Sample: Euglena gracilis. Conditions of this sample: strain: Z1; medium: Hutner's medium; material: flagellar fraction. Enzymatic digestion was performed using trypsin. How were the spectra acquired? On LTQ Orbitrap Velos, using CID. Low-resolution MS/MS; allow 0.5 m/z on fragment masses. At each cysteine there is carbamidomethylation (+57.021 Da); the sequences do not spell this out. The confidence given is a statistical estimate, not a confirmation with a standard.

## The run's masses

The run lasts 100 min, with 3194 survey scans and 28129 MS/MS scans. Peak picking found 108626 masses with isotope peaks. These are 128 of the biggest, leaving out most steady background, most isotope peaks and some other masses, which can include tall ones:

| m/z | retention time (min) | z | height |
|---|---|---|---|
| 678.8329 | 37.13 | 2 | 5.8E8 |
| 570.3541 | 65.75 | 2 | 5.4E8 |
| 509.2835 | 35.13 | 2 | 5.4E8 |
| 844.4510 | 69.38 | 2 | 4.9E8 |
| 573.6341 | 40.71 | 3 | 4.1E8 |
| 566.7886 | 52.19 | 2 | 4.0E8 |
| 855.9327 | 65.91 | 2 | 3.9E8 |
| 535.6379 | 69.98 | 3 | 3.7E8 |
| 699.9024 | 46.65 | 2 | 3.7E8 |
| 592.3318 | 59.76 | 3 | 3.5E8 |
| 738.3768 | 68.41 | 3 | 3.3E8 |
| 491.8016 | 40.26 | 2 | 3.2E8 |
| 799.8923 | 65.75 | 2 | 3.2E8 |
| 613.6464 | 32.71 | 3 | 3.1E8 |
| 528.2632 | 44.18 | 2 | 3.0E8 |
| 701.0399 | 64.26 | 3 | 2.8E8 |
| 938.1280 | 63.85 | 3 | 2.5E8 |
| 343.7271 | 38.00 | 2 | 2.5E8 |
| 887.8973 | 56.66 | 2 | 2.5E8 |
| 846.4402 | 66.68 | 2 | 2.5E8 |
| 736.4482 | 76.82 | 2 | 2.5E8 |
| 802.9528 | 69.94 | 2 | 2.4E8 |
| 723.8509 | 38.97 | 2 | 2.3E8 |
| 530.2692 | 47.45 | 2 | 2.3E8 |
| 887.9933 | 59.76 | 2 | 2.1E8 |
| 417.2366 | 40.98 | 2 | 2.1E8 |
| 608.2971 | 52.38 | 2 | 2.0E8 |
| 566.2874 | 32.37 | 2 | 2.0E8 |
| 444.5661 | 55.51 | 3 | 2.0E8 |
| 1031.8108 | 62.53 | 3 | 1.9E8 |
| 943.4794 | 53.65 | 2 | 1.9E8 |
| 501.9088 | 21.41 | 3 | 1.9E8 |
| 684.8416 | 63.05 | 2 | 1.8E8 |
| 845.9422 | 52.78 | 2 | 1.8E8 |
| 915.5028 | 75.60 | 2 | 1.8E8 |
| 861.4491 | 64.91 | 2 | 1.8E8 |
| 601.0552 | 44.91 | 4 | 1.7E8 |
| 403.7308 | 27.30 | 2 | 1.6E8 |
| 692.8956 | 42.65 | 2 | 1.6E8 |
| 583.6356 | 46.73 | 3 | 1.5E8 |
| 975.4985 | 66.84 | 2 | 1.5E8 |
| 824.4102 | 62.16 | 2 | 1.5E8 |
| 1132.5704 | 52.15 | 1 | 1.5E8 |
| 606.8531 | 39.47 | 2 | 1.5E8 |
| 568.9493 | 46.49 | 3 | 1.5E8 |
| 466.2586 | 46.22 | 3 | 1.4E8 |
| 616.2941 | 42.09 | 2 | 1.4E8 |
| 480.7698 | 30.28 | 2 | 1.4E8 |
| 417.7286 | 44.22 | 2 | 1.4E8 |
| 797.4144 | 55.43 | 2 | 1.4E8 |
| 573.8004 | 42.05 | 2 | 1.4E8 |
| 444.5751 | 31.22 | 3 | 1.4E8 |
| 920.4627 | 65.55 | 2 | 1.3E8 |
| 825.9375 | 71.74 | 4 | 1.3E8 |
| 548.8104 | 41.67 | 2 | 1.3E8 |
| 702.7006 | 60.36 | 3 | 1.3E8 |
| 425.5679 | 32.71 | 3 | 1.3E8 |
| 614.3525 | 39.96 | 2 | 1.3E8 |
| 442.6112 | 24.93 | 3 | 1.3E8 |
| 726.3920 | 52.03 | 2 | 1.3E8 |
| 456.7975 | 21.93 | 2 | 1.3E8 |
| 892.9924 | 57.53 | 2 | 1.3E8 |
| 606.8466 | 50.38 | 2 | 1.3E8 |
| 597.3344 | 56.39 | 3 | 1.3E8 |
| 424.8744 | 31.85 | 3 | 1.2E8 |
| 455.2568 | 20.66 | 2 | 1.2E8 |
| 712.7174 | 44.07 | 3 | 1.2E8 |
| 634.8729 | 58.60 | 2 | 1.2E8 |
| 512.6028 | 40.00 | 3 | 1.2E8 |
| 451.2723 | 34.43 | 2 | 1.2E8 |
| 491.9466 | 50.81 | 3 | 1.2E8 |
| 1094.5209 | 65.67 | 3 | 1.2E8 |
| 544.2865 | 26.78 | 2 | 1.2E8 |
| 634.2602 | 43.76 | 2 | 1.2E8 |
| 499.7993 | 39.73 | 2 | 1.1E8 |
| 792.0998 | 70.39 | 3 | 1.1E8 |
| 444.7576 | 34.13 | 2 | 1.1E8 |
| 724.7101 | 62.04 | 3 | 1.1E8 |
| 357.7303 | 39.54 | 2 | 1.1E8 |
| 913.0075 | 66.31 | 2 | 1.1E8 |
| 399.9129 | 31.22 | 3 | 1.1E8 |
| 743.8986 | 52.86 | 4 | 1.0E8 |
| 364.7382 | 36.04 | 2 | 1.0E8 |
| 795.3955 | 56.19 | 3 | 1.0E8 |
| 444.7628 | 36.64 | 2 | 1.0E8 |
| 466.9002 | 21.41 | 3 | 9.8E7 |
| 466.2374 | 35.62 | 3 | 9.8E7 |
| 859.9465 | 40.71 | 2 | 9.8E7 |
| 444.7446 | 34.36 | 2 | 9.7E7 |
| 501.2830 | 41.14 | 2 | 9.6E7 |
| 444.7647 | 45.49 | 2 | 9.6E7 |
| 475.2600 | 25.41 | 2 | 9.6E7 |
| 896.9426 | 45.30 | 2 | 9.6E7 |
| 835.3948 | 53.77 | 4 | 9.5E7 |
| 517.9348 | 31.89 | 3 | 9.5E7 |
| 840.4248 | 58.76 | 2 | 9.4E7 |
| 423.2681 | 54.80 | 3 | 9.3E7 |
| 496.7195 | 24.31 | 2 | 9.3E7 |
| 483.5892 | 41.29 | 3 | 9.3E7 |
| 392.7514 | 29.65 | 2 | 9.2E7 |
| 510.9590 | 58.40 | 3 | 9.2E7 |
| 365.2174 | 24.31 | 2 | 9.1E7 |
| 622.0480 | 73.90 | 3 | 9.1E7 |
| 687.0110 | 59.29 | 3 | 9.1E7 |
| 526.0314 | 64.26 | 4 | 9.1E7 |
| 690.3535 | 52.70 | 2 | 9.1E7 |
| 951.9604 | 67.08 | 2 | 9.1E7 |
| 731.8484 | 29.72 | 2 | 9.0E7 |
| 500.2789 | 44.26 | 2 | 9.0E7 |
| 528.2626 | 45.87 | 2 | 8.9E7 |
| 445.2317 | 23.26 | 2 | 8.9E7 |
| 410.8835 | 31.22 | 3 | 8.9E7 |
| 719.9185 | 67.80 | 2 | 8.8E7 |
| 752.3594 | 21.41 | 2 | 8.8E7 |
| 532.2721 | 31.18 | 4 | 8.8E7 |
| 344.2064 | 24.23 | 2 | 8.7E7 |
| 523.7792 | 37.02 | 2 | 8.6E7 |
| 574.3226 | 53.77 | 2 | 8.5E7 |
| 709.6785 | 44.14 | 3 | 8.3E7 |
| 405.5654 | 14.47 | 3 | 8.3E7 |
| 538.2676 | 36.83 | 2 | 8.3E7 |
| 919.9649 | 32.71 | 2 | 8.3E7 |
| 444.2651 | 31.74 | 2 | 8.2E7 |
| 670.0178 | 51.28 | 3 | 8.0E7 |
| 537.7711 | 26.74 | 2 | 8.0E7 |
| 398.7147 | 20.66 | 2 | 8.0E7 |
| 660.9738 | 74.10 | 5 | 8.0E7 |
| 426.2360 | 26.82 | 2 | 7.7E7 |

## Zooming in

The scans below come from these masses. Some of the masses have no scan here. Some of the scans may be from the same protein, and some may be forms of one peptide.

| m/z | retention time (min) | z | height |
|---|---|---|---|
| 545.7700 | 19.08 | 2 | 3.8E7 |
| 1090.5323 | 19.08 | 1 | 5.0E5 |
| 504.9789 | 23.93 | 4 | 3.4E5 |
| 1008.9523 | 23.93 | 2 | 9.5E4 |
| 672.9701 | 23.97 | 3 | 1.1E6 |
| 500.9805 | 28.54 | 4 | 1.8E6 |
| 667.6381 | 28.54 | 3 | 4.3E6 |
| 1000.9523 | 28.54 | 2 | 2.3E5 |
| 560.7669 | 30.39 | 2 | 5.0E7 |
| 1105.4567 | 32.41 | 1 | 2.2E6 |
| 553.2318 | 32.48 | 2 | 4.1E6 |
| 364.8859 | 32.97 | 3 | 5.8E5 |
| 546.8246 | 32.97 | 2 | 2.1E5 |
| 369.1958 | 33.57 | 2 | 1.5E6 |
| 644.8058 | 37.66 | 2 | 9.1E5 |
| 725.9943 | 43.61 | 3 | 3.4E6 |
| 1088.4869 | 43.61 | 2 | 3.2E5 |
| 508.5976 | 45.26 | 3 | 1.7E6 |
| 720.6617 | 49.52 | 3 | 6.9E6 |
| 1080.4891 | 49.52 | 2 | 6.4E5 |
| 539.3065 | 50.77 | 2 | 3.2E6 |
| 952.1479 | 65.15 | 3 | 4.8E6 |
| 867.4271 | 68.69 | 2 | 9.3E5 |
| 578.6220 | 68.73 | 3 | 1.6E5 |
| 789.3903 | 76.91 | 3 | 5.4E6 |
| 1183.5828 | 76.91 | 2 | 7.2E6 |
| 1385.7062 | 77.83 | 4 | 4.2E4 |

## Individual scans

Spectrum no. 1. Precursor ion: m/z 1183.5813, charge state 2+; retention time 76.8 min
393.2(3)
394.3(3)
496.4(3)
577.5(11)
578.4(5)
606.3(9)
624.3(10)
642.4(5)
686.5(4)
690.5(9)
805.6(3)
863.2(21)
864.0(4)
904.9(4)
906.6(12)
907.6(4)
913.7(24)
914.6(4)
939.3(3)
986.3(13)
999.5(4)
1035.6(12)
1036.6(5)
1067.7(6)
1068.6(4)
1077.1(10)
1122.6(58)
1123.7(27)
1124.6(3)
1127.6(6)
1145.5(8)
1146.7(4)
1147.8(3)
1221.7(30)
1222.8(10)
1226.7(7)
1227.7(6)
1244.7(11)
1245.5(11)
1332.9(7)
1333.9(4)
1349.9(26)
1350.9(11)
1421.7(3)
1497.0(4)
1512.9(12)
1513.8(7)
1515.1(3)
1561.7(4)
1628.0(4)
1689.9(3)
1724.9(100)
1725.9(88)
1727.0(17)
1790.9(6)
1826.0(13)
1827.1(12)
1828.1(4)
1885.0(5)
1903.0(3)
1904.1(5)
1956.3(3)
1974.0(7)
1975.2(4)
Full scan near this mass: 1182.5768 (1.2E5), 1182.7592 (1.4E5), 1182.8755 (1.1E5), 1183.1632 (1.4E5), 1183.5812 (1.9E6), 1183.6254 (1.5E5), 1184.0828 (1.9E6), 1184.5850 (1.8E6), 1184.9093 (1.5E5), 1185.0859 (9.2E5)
Assignment: LTYYTPDYQVSETDILAAFR
Estimated confidence: 0.99
Other contenders: none close
Protein: Ribulose bisphosphate carboxylase large chain (rbcL, P00878, Euglena gracilis)
Fragment annotation:
m/z 1724.9: y15
m/z 1725.9: y15 M+1
m/z 1122.6: y10
m/z 1221.7: y11
m/z 1123.7: y10 M+1
m/z 1349.9: y12
m/z 913.7: y16^2
m/z 863.2: y15^2
m/z 986.3: y17-H2O^2
m/z 1826.0: y16
m/z 1827.1: y16 M+1
m/z 906.6: y8
m/z 1035.6: y9
m/z 1512.9: y13
m/z 1350.9: y12 M+1
m/z 577.5: y5
m/z 1244.7: b10
m/z 1222.8: y11 M+1
m/z 624.3: b5-H2O
m/z 690.5: y6
m/z 1145.5: b9
m/z 1974.0: b17
m/z 1226.7: b10-H2O
m/z 1332.9: y12-NH3
m/z 1513.8: y13 M+1
m/z 1067.7: y18-H2O^2
m/z 1127.6: b9-H2O
m/z 1885.0: b16-H2O
m/z 642.4: b5
m/z 1036.6: y9 M+1
m/z 1904.1: b16 M+1
m/z 578.4: y5 M+1
m/z 907.6: y8 M+1
m/z 1333.9: y12-NH3 M+1
m/z 1561.7: b13
m/z 999.5: b8-H2O
m/z 1975.2: b17 M+1
m/z 1146.7: b9 M+1
m/z 1628.0: y14
m/z 393.2: y3
m/z 1903.0: b16
m/z 805.6: y7

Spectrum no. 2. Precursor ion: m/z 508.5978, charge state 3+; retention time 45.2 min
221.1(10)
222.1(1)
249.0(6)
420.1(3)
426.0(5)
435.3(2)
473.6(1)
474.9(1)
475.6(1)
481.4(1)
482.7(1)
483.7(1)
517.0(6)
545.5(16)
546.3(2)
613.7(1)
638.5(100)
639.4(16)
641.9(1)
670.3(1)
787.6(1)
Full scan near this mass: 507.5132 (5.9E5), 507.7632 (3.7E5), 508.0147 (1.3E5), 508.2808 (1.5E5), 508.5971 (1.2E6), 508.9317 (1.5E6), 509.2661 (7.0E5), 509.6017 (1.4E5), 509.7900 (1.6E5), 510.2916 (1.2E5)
Assignment: TFWGPPHGIQVER
Estimated confidence: 0.90
Other contenders: none close
Protein: Ribulose bisphosphate carboxylase large chain (rbcL, P00878, Euglena gracilis)
Fragment annotation:
m/z 638.5: y11^2
m/z 545.5: y10^2
m/z 221.1: a2
m/z 249.0: b2
m/z 517.0: y9^2
m/z 426.0: y11^3
m/z 435.3: b3

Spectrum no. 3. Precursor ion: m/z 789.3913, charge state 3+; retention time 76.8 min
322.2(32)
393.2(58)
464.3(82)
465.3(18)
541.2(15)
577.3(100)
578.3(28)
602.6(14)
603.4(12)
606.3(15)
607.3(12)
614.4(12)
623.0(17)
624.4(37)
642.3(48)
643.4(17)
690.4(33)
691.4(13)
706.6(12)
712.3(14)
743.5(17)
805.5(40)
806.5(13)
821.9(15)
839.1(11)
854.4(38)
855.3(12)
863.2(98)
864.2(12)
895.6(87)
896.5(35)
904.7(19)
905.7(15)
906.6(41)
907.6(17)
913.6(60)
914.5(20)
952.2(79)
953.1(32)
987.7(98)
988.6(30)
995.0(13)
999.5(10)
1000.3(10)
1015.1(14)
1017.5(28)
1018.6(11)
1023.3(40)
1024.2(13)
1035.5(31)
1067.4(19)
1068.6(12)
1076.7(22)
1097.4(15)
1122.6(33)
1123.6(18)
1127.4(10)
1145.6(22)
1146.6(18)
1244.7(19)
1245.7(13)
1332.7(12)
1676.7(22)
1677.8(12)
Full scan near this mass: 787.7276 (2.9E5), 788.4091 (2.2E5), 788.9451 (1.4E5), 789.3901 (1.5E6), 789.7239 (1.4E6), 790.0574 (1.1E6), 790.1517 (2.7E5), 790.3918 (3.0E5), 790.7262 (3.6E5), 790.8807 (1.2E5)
Same neutral mass as scan 1, at another charge and at about the same time. The peaks in common include scan 1's y5, y6, y7, y8, y9, y10, y15^2 and y16^2.
Assignment: LTYYTPDYQVSETDILAAFR
Estimated confidence: 0.99
Other contenders: none close
Protein: Ribulose bisphosphate carboxylase large chain (rbcL, P00878, Euglena gracilis)
Fragment annotation:
m/z 577.3: y5
m/z 863.2: y15^2
m/z 987.7: b17^2
m/z 895.6: b15^2
m/z 464.3: y4
m/z 952.2: b16^2
m/z 913.6: y16^2
m/z 393.2: y3
m/z 642.3: b5
m/z 906.6: y8
m/z 1023.3: b18^2
m/z 805.5: y7
m/z 854.4: b7
m/z 624.4: b5-H2O
m/z 690.4: y6
m/z 1122.6: y10
m/z 322.2: y2
m/z 1035.5: y9
m/z 1017.5: b8 or y9-H2O
m/z 578.3: y5 M+1
m/z 1145.6: b9
m/z 1676.7: b14
m/z 1076.7: y18^2
m/z 904.7: y16-H2O^2
m/z 1244.7: b10
m/z 1146.6: b9 M+1
m/z 1123.6: y10 M+1
m/z 465.3: y4 M+1
m/z 643.4: b5 M+1
m/z 907.6: y8 M+1
m/z 623.0: b10^2
m/z 541.2: b4
m/z 602.6: y11-H2O^2
m/z 995.0: y17^2
m/z 691.4: y6 M+1
m/z 1245.7: b10 M+1
m/z 806.5: y7 M+1
m/z 855.3: b7 M+1
m/z 1332.7: y12-NH3
m/z 1677.8: b14 M+1
m/z 839.1: b14^2
m/z 999.5: b8-H2O
m/z 1127.4: y19^2

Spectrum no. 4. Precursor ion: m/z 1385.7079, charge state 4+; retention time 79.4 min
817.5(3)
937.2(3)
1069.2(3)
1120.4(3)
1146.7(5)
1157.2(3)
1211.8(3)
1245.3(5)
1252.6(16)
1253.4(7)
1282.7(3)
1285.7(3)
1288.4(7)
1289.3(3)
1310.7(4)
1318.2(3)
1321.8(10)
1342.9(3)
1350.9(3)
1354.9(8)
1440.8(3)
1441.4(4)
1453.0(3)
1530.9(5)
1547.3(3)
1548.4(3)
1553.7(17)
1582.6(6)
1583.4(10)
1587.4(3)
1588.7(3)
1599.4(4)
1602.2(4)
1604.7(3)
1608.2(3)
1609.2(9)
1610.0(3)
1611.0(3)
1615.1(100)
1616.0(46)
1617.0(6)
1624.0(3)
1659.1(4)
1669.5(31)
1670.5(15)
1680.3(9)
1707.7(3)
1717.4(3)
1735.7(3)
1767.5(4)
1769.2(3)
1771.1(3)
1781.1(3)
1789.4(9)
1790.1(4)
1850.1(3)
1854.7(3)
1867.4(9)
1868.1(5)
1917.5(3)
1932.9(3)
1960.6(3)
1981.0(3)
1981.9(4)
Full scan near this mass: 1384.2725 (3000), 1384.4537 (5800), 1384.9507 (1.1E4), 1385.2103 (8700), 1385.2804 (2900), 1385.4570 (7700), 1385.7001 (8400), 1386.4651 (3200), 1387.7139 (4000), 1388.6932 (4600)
Assignment: not identified

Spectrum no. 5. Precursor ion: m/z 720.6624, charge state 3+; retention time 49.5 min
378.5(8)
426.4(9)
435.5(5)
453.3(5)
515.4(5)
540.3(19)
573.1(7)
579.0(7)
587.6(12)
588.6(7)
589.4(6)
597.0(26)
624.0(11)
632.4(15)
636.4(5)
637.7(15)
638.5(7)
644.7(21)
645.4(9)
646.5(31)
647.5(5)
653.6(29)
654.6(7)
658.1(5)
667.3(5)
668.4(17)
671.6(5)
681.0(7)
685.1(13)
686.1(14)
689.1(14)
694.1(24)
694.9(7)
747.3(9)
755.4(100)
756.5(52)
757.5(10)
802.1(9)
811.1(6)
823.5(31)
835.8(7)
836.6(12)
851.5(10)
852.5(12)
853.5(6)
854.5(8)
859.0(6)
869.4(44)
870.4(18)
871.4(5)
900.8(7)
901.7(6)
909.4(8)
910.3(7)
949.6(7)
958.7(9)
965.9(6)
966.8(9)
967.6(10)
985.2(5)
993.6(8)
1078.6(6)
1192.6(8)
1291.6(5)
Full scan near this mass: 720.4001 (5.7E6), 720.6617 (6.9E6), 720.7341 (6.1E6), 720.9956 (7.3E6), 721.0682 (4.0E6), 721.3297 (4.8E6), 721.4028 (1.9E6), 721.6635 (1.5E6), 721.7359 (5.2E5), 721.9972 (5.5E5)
Assignment: GGLDFTKDDENVNSQSFMR
Estimated confidence: 0.99
Other contenders: none close
Protein: Ribulose bisphosphate carboxylase large chain (rbcL, P00878, Euglena gracilis)
Fragment annotation:
m/z 755.4: y6
m/z 756.5: y6 M+1
m/z 869.4: y7
m/z 646.5: b12^2
m/z 597.0: b11^2
m/z 540.3: y4
m/z 870.4: y7 M+1
m/z 668.4: y5
m/z 852.5: y7-NH3
m/z 851.5: y7-H2O
m/z 966.8: y16^2
m/z 802.1: b15-H2O^2
m/z 747.3: b14^2
m/z 1192.6: b11
m/z 378.5: y6^2
m/z 993.6: b18^2
m/z 854.5: b16^2
m/z 909.4: y15^2
m/z 949.6: b9
m/z 811.1: b15^2
m/z 1078.6: b10
m/z 853.5: y7-NH3 M+1
m/z 1291.6: b12
m/z 453.3: y3

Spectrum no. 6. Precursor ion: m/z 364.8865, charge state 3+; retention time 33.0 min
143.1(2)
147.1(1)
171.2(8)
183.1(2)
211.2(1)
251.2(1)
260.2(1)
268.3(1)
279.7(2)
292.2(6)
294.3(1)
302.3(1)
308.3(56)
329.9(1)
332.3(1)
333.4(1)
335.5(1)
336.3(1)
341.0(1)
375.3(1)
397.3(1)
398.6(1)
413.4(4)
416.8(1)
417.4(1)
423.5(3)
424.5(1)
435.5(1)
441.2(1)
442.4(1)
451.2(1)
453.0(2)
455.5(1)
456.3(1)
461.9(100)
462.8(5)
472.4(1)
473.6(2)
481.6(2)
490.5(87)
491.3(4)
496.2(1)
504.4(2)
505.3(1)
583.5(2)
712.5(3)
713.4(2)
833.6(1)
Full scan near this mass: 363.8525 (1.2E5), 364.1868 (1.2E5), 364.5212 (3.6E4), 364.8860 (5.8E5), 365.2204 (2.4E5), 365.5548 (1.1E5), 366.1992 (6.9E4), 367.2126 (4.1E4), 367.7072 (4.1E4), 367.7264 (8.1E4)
Assignment: IGPIESHVLK
Estimated confidence: 0.99
Other contenders: none close
Protein: Polyadenylate-binding protein (PABP1A, A0AA51UB21, Euglena gracilis)
Fragment annotation:
m/z 461.9: y8^2
m/z 490.5: y9^2
m/z 308.3: y8^3
m/z 171.2: b2
m/z 292.2: y5^2
m/z 413.4: y7^2
m/z 712.5: y6
m/z 143.1: a2
m/z 453.0: y8-H2O^2
m/z 713.4: y6 M+1

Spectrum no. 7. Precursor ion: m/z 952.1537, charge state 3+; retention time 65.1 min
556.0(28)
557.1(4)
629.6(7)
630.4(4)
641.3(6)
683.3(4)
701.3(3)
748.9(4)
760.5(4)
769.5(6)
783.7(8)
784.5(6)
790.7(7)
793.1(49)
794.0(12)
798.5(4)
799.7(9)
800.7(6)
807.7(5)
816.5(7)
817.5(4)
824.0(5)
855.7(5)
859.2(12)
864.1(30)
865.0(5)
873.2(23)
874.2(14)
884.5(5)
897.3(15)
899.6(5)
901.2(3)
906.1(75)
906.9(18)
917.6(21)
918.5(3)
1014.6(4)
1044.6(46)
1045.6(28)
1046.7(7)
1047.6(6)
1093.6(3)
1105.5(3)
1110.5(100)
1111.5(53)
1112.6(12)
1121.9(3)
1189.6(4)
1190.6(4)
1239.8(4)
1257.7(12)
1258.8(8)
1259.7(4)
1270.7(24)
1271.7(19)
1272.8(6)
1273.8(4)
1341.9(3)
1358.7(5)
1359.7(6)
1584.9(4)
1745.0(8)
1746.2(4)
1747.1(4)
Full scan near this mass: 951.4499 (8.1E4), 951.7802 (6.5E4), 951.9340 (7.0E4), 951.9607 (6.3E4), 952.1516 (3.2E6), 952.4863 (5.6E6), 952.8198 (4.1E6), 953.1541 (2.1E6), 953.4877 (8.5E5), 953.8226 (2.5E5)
Assignment: GPGVDDTLSAAALLDMAPDQQKNALGER picked at isotope +1
Estimated confidence: 0.35
Other contenders: none close
Protein: Polyadenylate-binding protein (PABP1A, A0AA51UB21, Euglena gracilis), if the peptide is right
Fragment annotation:
m/z 906.1: b19^2
m/z 799.7: b17^2
m/z 769.5: y7-H2O
m/z 1190.6: b24^2

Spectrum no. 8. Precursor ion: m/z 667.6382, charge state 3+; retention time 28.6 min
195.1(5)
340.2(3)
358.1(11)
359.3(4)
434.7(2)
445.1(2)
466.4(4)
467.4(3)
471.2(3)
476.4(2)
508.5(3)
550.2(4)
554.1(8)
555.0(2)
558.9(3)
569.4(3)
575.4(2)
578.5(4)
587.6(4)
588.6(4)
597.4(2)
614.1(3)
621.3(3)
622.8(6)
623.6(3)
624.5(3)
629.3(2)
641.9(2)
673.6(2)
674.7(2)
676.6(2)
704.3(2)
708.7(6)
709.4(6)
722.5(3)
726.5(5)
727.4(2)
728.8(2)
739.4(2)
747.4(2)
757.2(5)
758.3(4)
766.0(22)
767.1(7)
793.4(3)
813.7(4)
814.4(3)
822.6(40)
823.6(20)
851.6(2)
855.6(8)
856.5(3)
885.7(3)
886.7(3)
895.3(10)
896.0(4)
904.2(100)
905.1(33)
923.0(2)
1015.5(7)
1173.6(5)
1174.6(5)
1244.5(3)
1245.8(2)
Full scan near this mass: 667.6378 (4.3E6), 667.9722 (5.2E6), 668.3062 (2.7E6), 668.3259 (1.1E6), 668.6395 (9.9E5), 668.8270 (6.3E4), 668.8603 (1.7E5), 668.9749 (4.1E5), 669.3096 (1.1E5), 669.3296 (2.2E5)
Assignment: GHYLNATAGTCEEMYKR
Estimated confidence: 0.99
Other contenders: none close
Protein: Ribulose bisphosphate carboxylase large chain (rbcL, P00878, Euglena gracilis)
Fragment annotation:
m/z 904.2: y15^2
m/z 822.6: y14^2
m/z 766.0: y13^2
m/z 358.1: b3
m/z 895.3: y15-H2O^2 or y15-NH3^2
m/z 855.6: y6
m/z 1015.5: y7
m/z 622.8: y10^2
m/z 195.1: b2
m/z 726.5: y5
m/z 1173.6: y9
m/z 466.4: y3
m/z 1244.5: y10
m/z 471.2: b4
m/z 856.5: y6 M+1
m/z 340.2: b3-H2O
m/z 558.9: y8^2
m/z 597.4: y4
m/z 673.6: y11^2
m/z 727.4: y5 M+1

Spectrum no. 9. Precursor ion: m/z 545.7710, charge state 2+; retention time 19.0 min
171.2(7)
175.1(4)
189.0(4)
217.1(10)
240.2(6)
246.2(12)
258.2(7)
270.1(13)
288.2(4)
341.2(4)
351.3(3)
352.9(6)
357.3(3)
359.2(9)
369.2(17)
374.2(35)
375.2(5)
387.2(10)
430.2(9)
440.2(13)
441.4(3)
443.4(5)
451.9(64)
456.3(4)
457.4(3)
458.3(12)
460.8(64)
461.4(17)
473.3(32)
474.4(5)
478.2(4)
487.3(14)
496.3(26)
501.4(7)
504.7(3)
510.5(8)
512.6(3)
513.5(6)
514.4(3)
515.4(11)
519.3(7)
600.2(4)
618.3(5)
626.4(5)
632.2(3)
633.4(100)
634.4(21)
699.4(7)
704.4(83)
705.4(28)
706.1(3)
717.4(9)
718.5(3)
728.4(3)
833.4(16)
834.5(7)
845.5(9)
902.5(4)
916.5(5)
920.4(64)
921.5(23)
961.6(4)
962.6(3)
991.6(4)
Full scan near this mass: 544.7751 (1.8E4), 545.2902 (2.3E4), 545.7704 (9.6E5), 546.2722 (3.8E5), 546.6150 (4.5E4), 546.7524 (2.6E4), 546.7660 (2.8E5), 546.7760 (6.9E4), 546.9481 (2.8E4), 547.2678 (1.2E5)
Assignment: VASEACVQAR
Estimated confidence: 0.99
Other contenders: none close
Protein: Ribulose bisphosphate carboxylase large chain (rbcL, P00878, Euglena gracilis)
Fragment annotation:
m/z 633.4: y5
m/z 704.4: y6
m/z 460.8: y8^2
m/z 920.4: y8
m/z 451.9: y8-H2O^2
m/z 374.2: y3
m/z 473.3: y4
m/z 705.4: y6 M+1
m/z 496.3: y9^2
m/z 921.5: y8 M+1
m/z 634.4: y5 M+1
m/z 369.2: b4-H2O
m/z 833.4: y7
m/z 487.3: y9-H2O^2
m/z 440.2: b5-H2O
m/z 246.2: y2
m/z 458.3: b5
m/z 387.2: b4
m/z 845.5: b8
m/z 717.4: b7
m/z 359.2: a4
m/z 834.5: y7 M+1
m/z 171.2: b2
m/z 699.4: b7-H2O
m/z 258.2: b3
m/z 352.9: y6^2
m/z 240.2: b3-H2O
m/z 618.3: b6
m/z 916.5: b9
m/z 375.2: y3 M+1
m/z 474.4: y4 M+1
m/z 175.1: y1
m/z 902.5: y8-H2O
m/z 456.3: y4-NH3
m/z 600.2: b6-H2O
m/z 991.6: y9
m/z 718.5: b7 M+1
m/z 441.4: b5-H2O M+1
m/z 357.3: y3-NH3

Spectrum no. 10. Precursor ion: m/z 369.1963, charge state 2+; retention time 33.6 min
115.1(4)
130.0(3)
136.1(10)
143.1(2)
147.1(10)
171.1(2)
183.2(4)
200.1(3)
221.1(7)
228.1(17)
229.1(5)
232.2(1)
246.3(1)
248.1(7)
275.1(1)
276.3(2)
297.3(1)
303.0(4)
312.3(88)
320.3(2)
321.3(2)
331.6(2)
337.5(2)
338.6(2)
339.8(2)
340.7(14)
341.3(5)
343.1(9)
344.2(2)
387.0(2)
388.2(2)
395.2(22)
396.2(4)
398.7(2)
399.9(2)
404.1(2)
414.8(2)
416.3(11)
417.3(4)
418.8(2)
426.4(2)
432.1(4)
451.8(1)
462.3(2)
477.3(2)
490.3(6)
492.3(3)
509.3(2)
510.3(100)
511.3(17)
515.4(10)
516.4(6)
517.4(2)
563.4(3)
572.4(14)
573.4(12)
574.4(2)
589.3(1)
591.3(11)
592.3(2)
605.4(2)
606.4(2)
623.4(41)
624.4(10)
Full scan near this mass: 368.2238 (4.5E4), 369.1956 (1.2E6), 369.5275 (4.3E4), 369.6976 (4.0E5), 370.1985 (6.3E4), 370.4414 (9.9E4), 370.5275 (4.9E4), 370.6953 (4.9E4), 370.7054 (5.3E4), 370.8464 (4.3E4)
Assignment: GGLDFTK
Estimated confidence: 0.99
Other contenders: none close
Protein: Ribulose bisphosphate carboxylase large chain (rbcL, P00878, Euglena gracilis)
Fragment annotation:
m/z 510.3: y4
m/z 312.3: y5^2
m/z 623.4: y5
m/z 395.2: y3
m/z 511.3: y4 M+1
m/z 228.1: b3
m/z 340.7: y6^2
m/z 591.3: b6
m/z 624.4: y5 M+1
m/z 147.1: y1
m/z 343.1: b4
m/z 248.1: y2
m/z 490.3: b5
m/z 115.1: b2
m/z 396.2: y3 M+1
m/z 492.3: y4-H2O
m/z 200.1: a3
m/z 130.0: y1-NH3
m/z 592.3: b6 M+1

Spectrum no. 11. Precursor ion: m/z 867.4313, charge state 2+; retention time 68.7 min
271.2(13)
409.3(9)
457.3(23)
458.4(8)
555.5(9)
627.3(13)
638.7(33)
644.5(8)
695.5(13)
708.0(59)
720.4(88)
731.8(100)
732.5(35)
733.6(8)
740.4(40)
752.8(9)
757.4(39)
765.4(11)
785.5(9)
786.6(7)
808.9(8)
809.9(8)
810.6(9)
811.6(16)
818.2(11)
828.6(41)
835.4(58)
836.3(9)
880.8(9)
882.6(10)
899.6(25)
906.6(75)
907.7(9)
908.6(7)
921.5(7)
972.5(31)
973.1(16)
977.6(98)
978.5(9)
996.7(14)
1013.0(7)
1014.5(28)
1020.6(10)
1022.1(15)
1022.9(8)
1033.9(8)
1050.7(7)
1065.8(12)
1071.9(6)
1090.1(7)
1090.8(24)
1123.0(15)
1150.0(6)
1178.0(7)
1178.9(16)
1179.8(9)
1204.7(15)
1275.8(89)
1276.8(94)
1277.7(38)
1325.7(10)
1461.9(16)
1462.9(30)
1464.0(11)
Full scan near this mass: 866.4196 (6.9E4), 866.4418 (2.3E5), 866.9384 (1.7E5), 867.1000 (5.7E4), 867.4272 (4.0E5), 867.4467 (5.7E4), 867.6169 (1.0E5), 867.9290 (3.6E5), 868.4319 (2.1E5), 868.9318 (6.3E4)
Assignment: GFDPLNLAADPDVYAR
Estimated confidence: 0.99
Other contenders: none close
Protein: Light-harvesting complex I LH38 proteins (P08976, Euglena gracilis)
Fragment annotation:
m/z 977.6: y9
m/z 720.4: y6
m/z 906.6: y8
m/z 708.0: y13^2
m/z 835.4: y7
m/z 828.6: b8
m/z 740.4: b7-NH3
m/z 757.4: b7
m/z 1014.5: b10
m/z 899.6: b9
m/z 1090.8: y10
m/z 811.6: b8-NH3
m/z 1204.7: y11
m/z 627.3: b6-NH3
m/z 765.4: y14^2
m/z 882.6: b9-NH3
m/z 1325.7: b13
m/z 409.3: y3
m/z 836.3: y7 M+1
m/z 907.7: y8 M+1
m/z 978.5: y9 M+1
m/z 810.6: b8-H2O
m/z 644.5: b6

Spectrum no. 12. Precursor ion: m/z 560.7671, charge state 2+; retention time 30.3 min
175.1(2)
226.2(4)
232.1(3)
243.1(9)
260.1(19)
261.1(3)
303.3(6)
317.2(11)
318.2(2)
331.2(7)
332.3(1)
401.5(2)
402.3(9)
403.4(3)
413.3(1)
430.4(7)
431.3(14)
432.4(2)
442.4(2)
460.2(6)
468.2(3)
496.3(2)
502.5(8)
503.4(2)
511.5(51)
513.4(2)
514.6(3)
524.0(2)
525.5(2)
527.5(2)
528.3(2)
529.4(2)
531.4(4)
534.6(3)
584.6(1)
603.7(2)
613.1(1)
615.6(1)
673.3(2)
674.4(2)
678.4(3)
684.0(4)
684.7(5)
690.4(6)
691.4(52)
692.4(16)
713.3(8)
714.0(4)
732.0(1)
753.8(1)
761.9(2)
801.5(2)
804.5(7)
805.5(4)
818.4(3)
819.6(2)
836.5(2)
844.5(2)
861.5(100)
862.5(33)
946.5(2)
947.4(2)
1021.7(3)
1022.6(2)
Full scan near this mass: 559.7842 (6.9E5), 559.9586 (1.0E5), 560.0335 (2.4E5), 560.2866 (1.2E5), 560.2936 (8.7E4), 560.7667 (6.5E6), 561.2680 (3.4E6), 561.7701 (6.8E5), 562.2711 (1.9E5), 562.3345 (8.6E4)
Assignment: no peptide assigned

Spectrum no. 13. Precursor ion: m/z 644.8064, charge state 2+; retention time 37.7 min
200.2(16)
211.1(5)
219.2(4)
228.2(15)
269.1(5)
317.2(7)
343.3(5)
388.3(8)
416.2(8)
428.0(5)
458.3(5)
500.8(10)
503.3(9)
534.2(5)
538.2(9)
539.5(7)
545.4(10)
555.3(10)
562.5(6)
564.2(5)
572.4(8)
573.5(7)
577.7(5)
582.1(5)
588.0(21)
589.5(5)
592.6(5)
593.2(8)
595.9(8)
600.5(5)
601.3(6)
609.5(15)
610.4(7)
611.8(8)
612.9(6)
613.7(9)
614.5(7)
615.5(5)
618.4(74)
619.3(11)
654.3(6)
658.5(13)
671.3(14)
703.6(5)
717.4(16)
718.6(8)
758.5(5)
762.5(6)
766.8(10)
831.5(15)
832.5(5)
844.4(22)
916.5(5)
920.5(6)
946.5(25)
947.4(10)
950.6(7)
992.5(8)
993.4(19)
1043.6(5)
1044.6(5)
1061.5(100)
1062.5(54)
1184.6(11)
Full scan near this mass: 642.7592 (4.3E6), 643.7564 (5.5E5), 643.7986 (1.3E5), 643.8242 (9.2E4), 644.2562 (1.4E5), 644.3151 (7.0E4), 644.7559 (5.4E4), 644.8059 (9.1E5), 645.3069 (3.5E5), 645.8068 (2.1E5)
Assignment: NLDDNVDDAGLK
Estimated confidence: 0.99
Other contenders: none close
Protein: Polyadenylate-binding protein (PABP1A, A0AA51UB21, Euglena gracilis)
Fragment annotation:
m/z 1061.5: y10
m/z 618.4: y6
m/z 1062.5: y10 M+1
m/z 946.5: y9
m/z 588.0: y11^2
m/z 717.4: y7
m/z 200.2: a2
m/z 831.5: y8
m/z 228.2: b2
m/z 671.3: b6
m/z 619.3: y6 M+1
m/z 555.3: b5-NH3
m/z 947.4: y9 M+1
m/z 503.3: y5
m/z 572.4: b5
m/z 718.6: y7 M+1
m/z 388.3: y4
m/z 416.2: y8^2
m/z 317.2: y3
m/z 654.3: b6-NH3
m/z 601.3: y6-NH3
m/z 1043.6: y10-H2O
m/z 211.1: b2-NH3
m/z 832.5: y8 M+1
m/z 458.3: b4
m/z 600.5: y6-H2O
m/z 758.5: a7
m/z 343.3: b3

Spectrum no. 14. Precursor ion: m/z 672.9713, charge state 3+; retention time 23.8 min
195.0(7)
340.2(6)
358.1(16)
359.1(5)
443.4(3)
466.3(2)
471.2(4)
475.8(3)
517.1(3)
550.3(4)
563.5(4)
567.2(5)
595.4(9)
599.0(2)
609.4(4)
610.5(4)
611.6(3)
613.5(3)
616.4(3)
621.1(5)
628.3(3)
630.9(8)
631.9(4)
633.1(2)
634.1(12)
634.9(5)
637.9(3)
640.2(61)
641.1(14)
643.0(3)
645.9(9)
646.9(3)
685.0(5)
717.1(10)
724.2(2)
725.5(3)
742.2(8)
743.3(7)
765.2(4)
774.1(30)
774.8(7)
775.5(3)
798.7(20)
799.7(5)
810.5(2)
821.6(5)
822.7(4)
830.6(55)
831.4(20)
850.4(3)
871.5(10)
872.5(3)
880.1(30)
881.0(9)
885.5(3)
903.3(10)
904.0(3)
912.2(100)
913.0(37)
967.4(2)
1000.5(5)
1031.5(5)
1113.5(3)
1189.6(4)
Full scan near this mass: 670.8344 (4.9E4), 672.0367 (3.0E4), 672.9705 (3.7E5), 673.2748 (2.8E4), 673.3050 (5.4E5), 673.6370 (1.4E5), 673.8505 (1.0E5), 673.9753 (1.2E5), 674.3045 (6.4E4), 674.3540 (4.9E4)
Compared with scan 8, the neutral mass is about 16.00 Da heavier. Recurring here: scan 8's b2, b3, b4 and y3. Moved by the same mass, divided by the ion's charge: that scan's y4 to 613.5, y6 to 871.5, y7 to 1031.5, y9 to 1189.6, y10^2 to 630.9.
Assignment: GHYLNATAGTCEEM(ox)YKR
Estimated confidence: 0.99
Other contenders: none close
Protein: Ribulose bisphosphate carboxylase large chain (rbcL, P00878, Euglena gracilis)
Fragment annotation:
m/z 912.2: y15^2
m/z 830.6: y14^2
m/z 774.1: y13^2
m/z 358.1: b3
m/z 871.5: y6
m/z 717.1: y12^2
m/z 903.3: y15-H2O^2 or y15-NH3^2
m/z 595.4: y9^2
m/z 630.9: y10^2
m/z 195.0: b2
m/z 340.2: b3-H2O
m/z 359.1: b3 M+1
m/z 1031.5: y7
m/z 471.2: b4
m/z 1189.6: y9
m/z 613.5: y4
m/z 885.5: b9
m/z 872.5: y6 M+1
m/z 466.3: y3

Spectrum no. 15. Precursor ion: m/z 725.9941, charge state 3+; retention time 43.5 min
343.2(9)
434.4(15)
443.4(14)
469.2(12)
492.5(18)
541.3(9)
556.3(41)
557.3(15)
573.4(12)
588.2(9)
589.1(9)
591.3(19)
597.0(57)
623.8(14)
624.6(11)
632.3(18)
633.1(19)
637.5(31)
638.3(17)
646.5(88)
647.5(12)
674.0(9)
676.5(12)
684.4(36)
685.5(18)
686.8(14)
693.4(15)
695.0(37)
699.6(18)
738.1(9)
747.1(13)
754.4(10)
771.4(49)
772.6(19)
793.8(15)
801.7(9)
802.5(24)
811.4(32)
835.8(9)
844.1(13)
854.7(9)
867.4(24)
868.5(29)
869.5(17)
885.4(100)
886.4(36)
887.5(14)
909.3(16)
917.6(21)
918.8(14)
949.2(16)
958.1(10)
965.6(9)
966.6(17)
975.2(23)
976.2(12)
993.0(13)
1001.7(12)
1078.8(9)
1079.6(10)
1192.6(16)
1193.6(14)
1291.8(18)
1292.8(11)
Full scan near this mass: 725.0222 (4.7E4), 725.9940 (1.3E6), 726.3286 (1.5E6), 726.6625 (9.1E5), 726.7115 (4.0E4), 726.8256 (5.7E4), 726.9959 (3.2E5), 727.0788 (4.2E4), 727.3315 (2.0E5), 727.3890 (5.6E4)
Compared with scan 5, this peptide measures about 16.00 Da heavier. Shared peaks include scan 5's b11, b11^2, b12^2, b14^2 and b16^2. Shifted by that mass, divided by the ion's charge: scan 5's b18^2 to 1001.7, y3 to 469.2, y4 to 556.3, y5 to 684.4, y6 to 771.4.
Assignment: GGLDFTKDDENVNSQSFM(ox)R
Estimated confidence: 0.99
Other contenders: none close
Protein: Ribulose bisphosphate carboxylase large chain (rbcL, P00878, Euglena gracilis)
Fragment annotation:
m/z 885.4: y7
m/z 646.5: b12^2
m/z 597.0: b11^2
m/z 771.4: y6
m/z 556.3: y4
m/z 886.4: y7 M+1
m/z 684.4: y5
m/z 637.5: b12-H2O^2
m/z 867.4: y7-H2O
m/z 975.2: y16^2
m/z 917.6: y15^2
m/z 591.3: b6
m/z 685.5: y5 M+1
m/z 1192.6: b11
m/z 557.3: y4 M+1
m/z 1193.6: b11 M+1
m/z 443.4: y7^2
m/z 747.1: b14^2
m/z 844.1: y14^2
m/z 1001.7: b18^2
m/z 469.2: y3
m/z 343.2: b4
m/z 854.7: b16^2

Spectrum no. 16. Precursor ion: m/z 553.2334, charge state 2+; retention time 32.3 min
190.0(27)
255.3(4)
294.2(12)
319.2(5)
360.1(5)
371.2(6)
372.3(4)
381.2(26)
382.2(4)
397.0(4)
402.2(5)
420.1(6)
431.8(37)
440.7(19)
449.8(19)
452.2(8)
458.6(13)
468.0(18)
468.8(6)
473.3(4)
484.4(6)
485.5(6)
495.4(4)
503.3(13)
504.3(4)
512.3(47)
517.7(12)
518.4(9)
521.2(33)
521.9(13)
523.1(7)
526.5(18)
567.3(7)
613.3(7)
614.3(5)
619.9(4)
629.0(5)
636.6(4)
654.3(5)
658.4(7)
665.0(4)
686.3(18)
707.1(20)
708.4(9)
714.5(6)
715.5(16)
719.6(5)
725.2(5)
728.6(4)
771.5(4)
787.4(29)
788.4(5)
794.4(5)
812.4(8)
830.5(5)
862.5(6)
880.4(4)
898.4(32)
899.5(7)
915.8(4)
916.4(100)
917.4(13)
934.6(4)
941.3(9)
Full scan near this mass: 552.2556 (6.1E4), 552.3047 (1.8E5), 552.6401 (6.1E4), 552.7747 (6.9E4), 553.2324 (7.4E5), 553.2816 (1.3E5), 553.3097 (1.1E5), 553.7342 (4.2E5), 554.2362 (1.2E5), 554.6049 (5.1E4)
Assignment: (ac)-M(ox)ETM(ox)SASFK
Estimated confidence: 0.95
Other contenders: none close
Protein: SPRY domain-containing SOCS box protein (S5RAK9, Euglena gracilis)
Fragment annotation:
m/z 916.4: y8
m/z 898.4: y8-H2O
m/z 787.4: y7
m/z 190.0: b1
m/z 381.2: y3
m/z 707.1: b6-H2O
m/z 449.8: y8-H2O^2
m/z 686.3: y6
m/z 458.6: y8^2
m/z 917.4: y8 M+1
m/z 294.2: y2
m/z 941.3: b8-H2O
m/z 452.2: y4
m/z 812.4: b7
m/z 899.5: y8-H2O M+1
m/z 567.3: b4
m/z 420.1: b3
m/z 788.4: y7 M+1
m/z 725.2: b6
m/z 654.3: b5
m/z 319.2: b2
m/z 402.2: b3-H2O
m/z 382.2: y3 M+1

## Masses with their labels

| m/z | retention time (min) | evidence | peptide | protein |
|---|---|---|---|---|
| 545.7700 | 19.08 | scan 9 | VASEACVQAR | rbcL |
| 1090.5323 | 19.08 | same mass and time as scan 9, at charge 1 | VASEACVQAR | rbcL |
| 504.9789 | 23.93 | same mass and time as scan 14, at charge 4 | GHYLNATAGTCEEM(ox)YKR | rbcL |
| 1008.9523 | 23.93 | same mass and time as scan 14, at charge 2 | GHYLNATAGTCEEM(ox)YKR | rbcL |
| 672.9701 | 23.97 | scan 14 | GHYLNATAGTCEEM(ox)YKR | rbcL |
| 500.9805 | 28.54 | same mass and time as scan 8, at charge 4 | GHYLNATAGTCEEMYKR | rbcL |
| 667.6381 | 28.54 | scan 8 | GHYLNATAGTCEEMYKR | rbcL |
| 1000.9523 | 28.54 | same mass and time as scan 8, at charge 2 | GHYLNATAGTCEEMYKR | rbcL |
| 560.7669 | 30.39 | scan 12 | unlabelled | - |
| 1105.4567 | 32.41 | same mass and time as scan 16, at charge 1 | (ac)-M(ox)ETM(ox)SASFK | SPRY domain-containing SOCS box protein (S5RAK9) |
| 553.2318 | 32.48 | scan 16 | (ac)-M(ox)ETM(ox)SASFK | SPRY domain-containing SOCS box protein (S5RAK9) |
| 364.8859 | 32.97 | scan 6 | IGPIESHVLK | PABP1A |
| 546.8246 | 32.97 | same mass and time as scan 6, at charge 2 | IGPIESHVLK | PABP1A |
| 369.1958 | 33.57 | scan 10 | GGLDFTK | rbcL |
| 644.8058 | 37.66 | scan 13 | NLDDNVDDAGLK | PABP1A |
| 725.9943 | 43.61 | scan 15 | GGLDFTKDDENVNSQSFM(ox)R | rbcL |
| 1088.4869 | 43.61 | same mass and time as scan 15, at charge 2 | GGLDFTKDDENVNSQSFM(ox)R | rbcL |
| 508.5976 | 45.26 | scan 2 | TFWGPPHGIQVER | rbcL |
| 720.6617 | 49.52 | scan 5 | GGLDFTKDDENVNSQSFMR | rbcL |
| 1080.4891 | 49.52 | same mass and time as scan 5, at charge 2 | GGLDFTKDDENVNSQSFMR | rbcL |
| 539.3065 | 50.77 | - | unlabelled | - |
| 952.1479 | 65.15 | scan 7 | GPGVDDTLSAAALLDMAPDQQKNALGER picked at isotope +1 (only a guess) | PABP1A, if the peptide is right |
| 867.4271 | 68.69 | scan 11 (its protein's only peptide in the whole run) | GFDPLNLAADPDVYAR | Light-harvesting complex I LH38 proteins (P08976) (rests on one peptide) |
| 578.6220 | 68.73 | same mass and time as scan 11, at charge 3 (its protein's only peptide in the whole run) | GFDPLNLAADPDVYAR | Light-harvesting complex I LH38 proteins (P08976) (rests on one peptide) |
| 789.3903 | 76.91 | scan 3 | LTYYTPDYQVSETDILAAFR | rbcL |
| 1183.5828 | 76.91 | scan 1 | LTYYTPDYQVSETDILAAFR | rbcL |
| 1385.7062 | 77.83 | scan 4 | unlabelled | - |

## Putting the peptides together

- Scans 1, 2, 3, 5, 8, 9, 10, 14 and 15: 6 peptides of Ribulose bisphosphate carboxylase large chain (rbcL, P00878, Euglena gracilis). These scans cover residues 22-41, 147-159, 195-213, 237-253 and 422-431 of its 475 residues.
- Scans 6 and 13: 2 peptides of Polyadenylate-binding protein (PABP1A, A0AA51UB21, Euglena gracilis). These scans cover residues 212-221 and 301-312 of its 619 residues. Scan 7 may belong here too.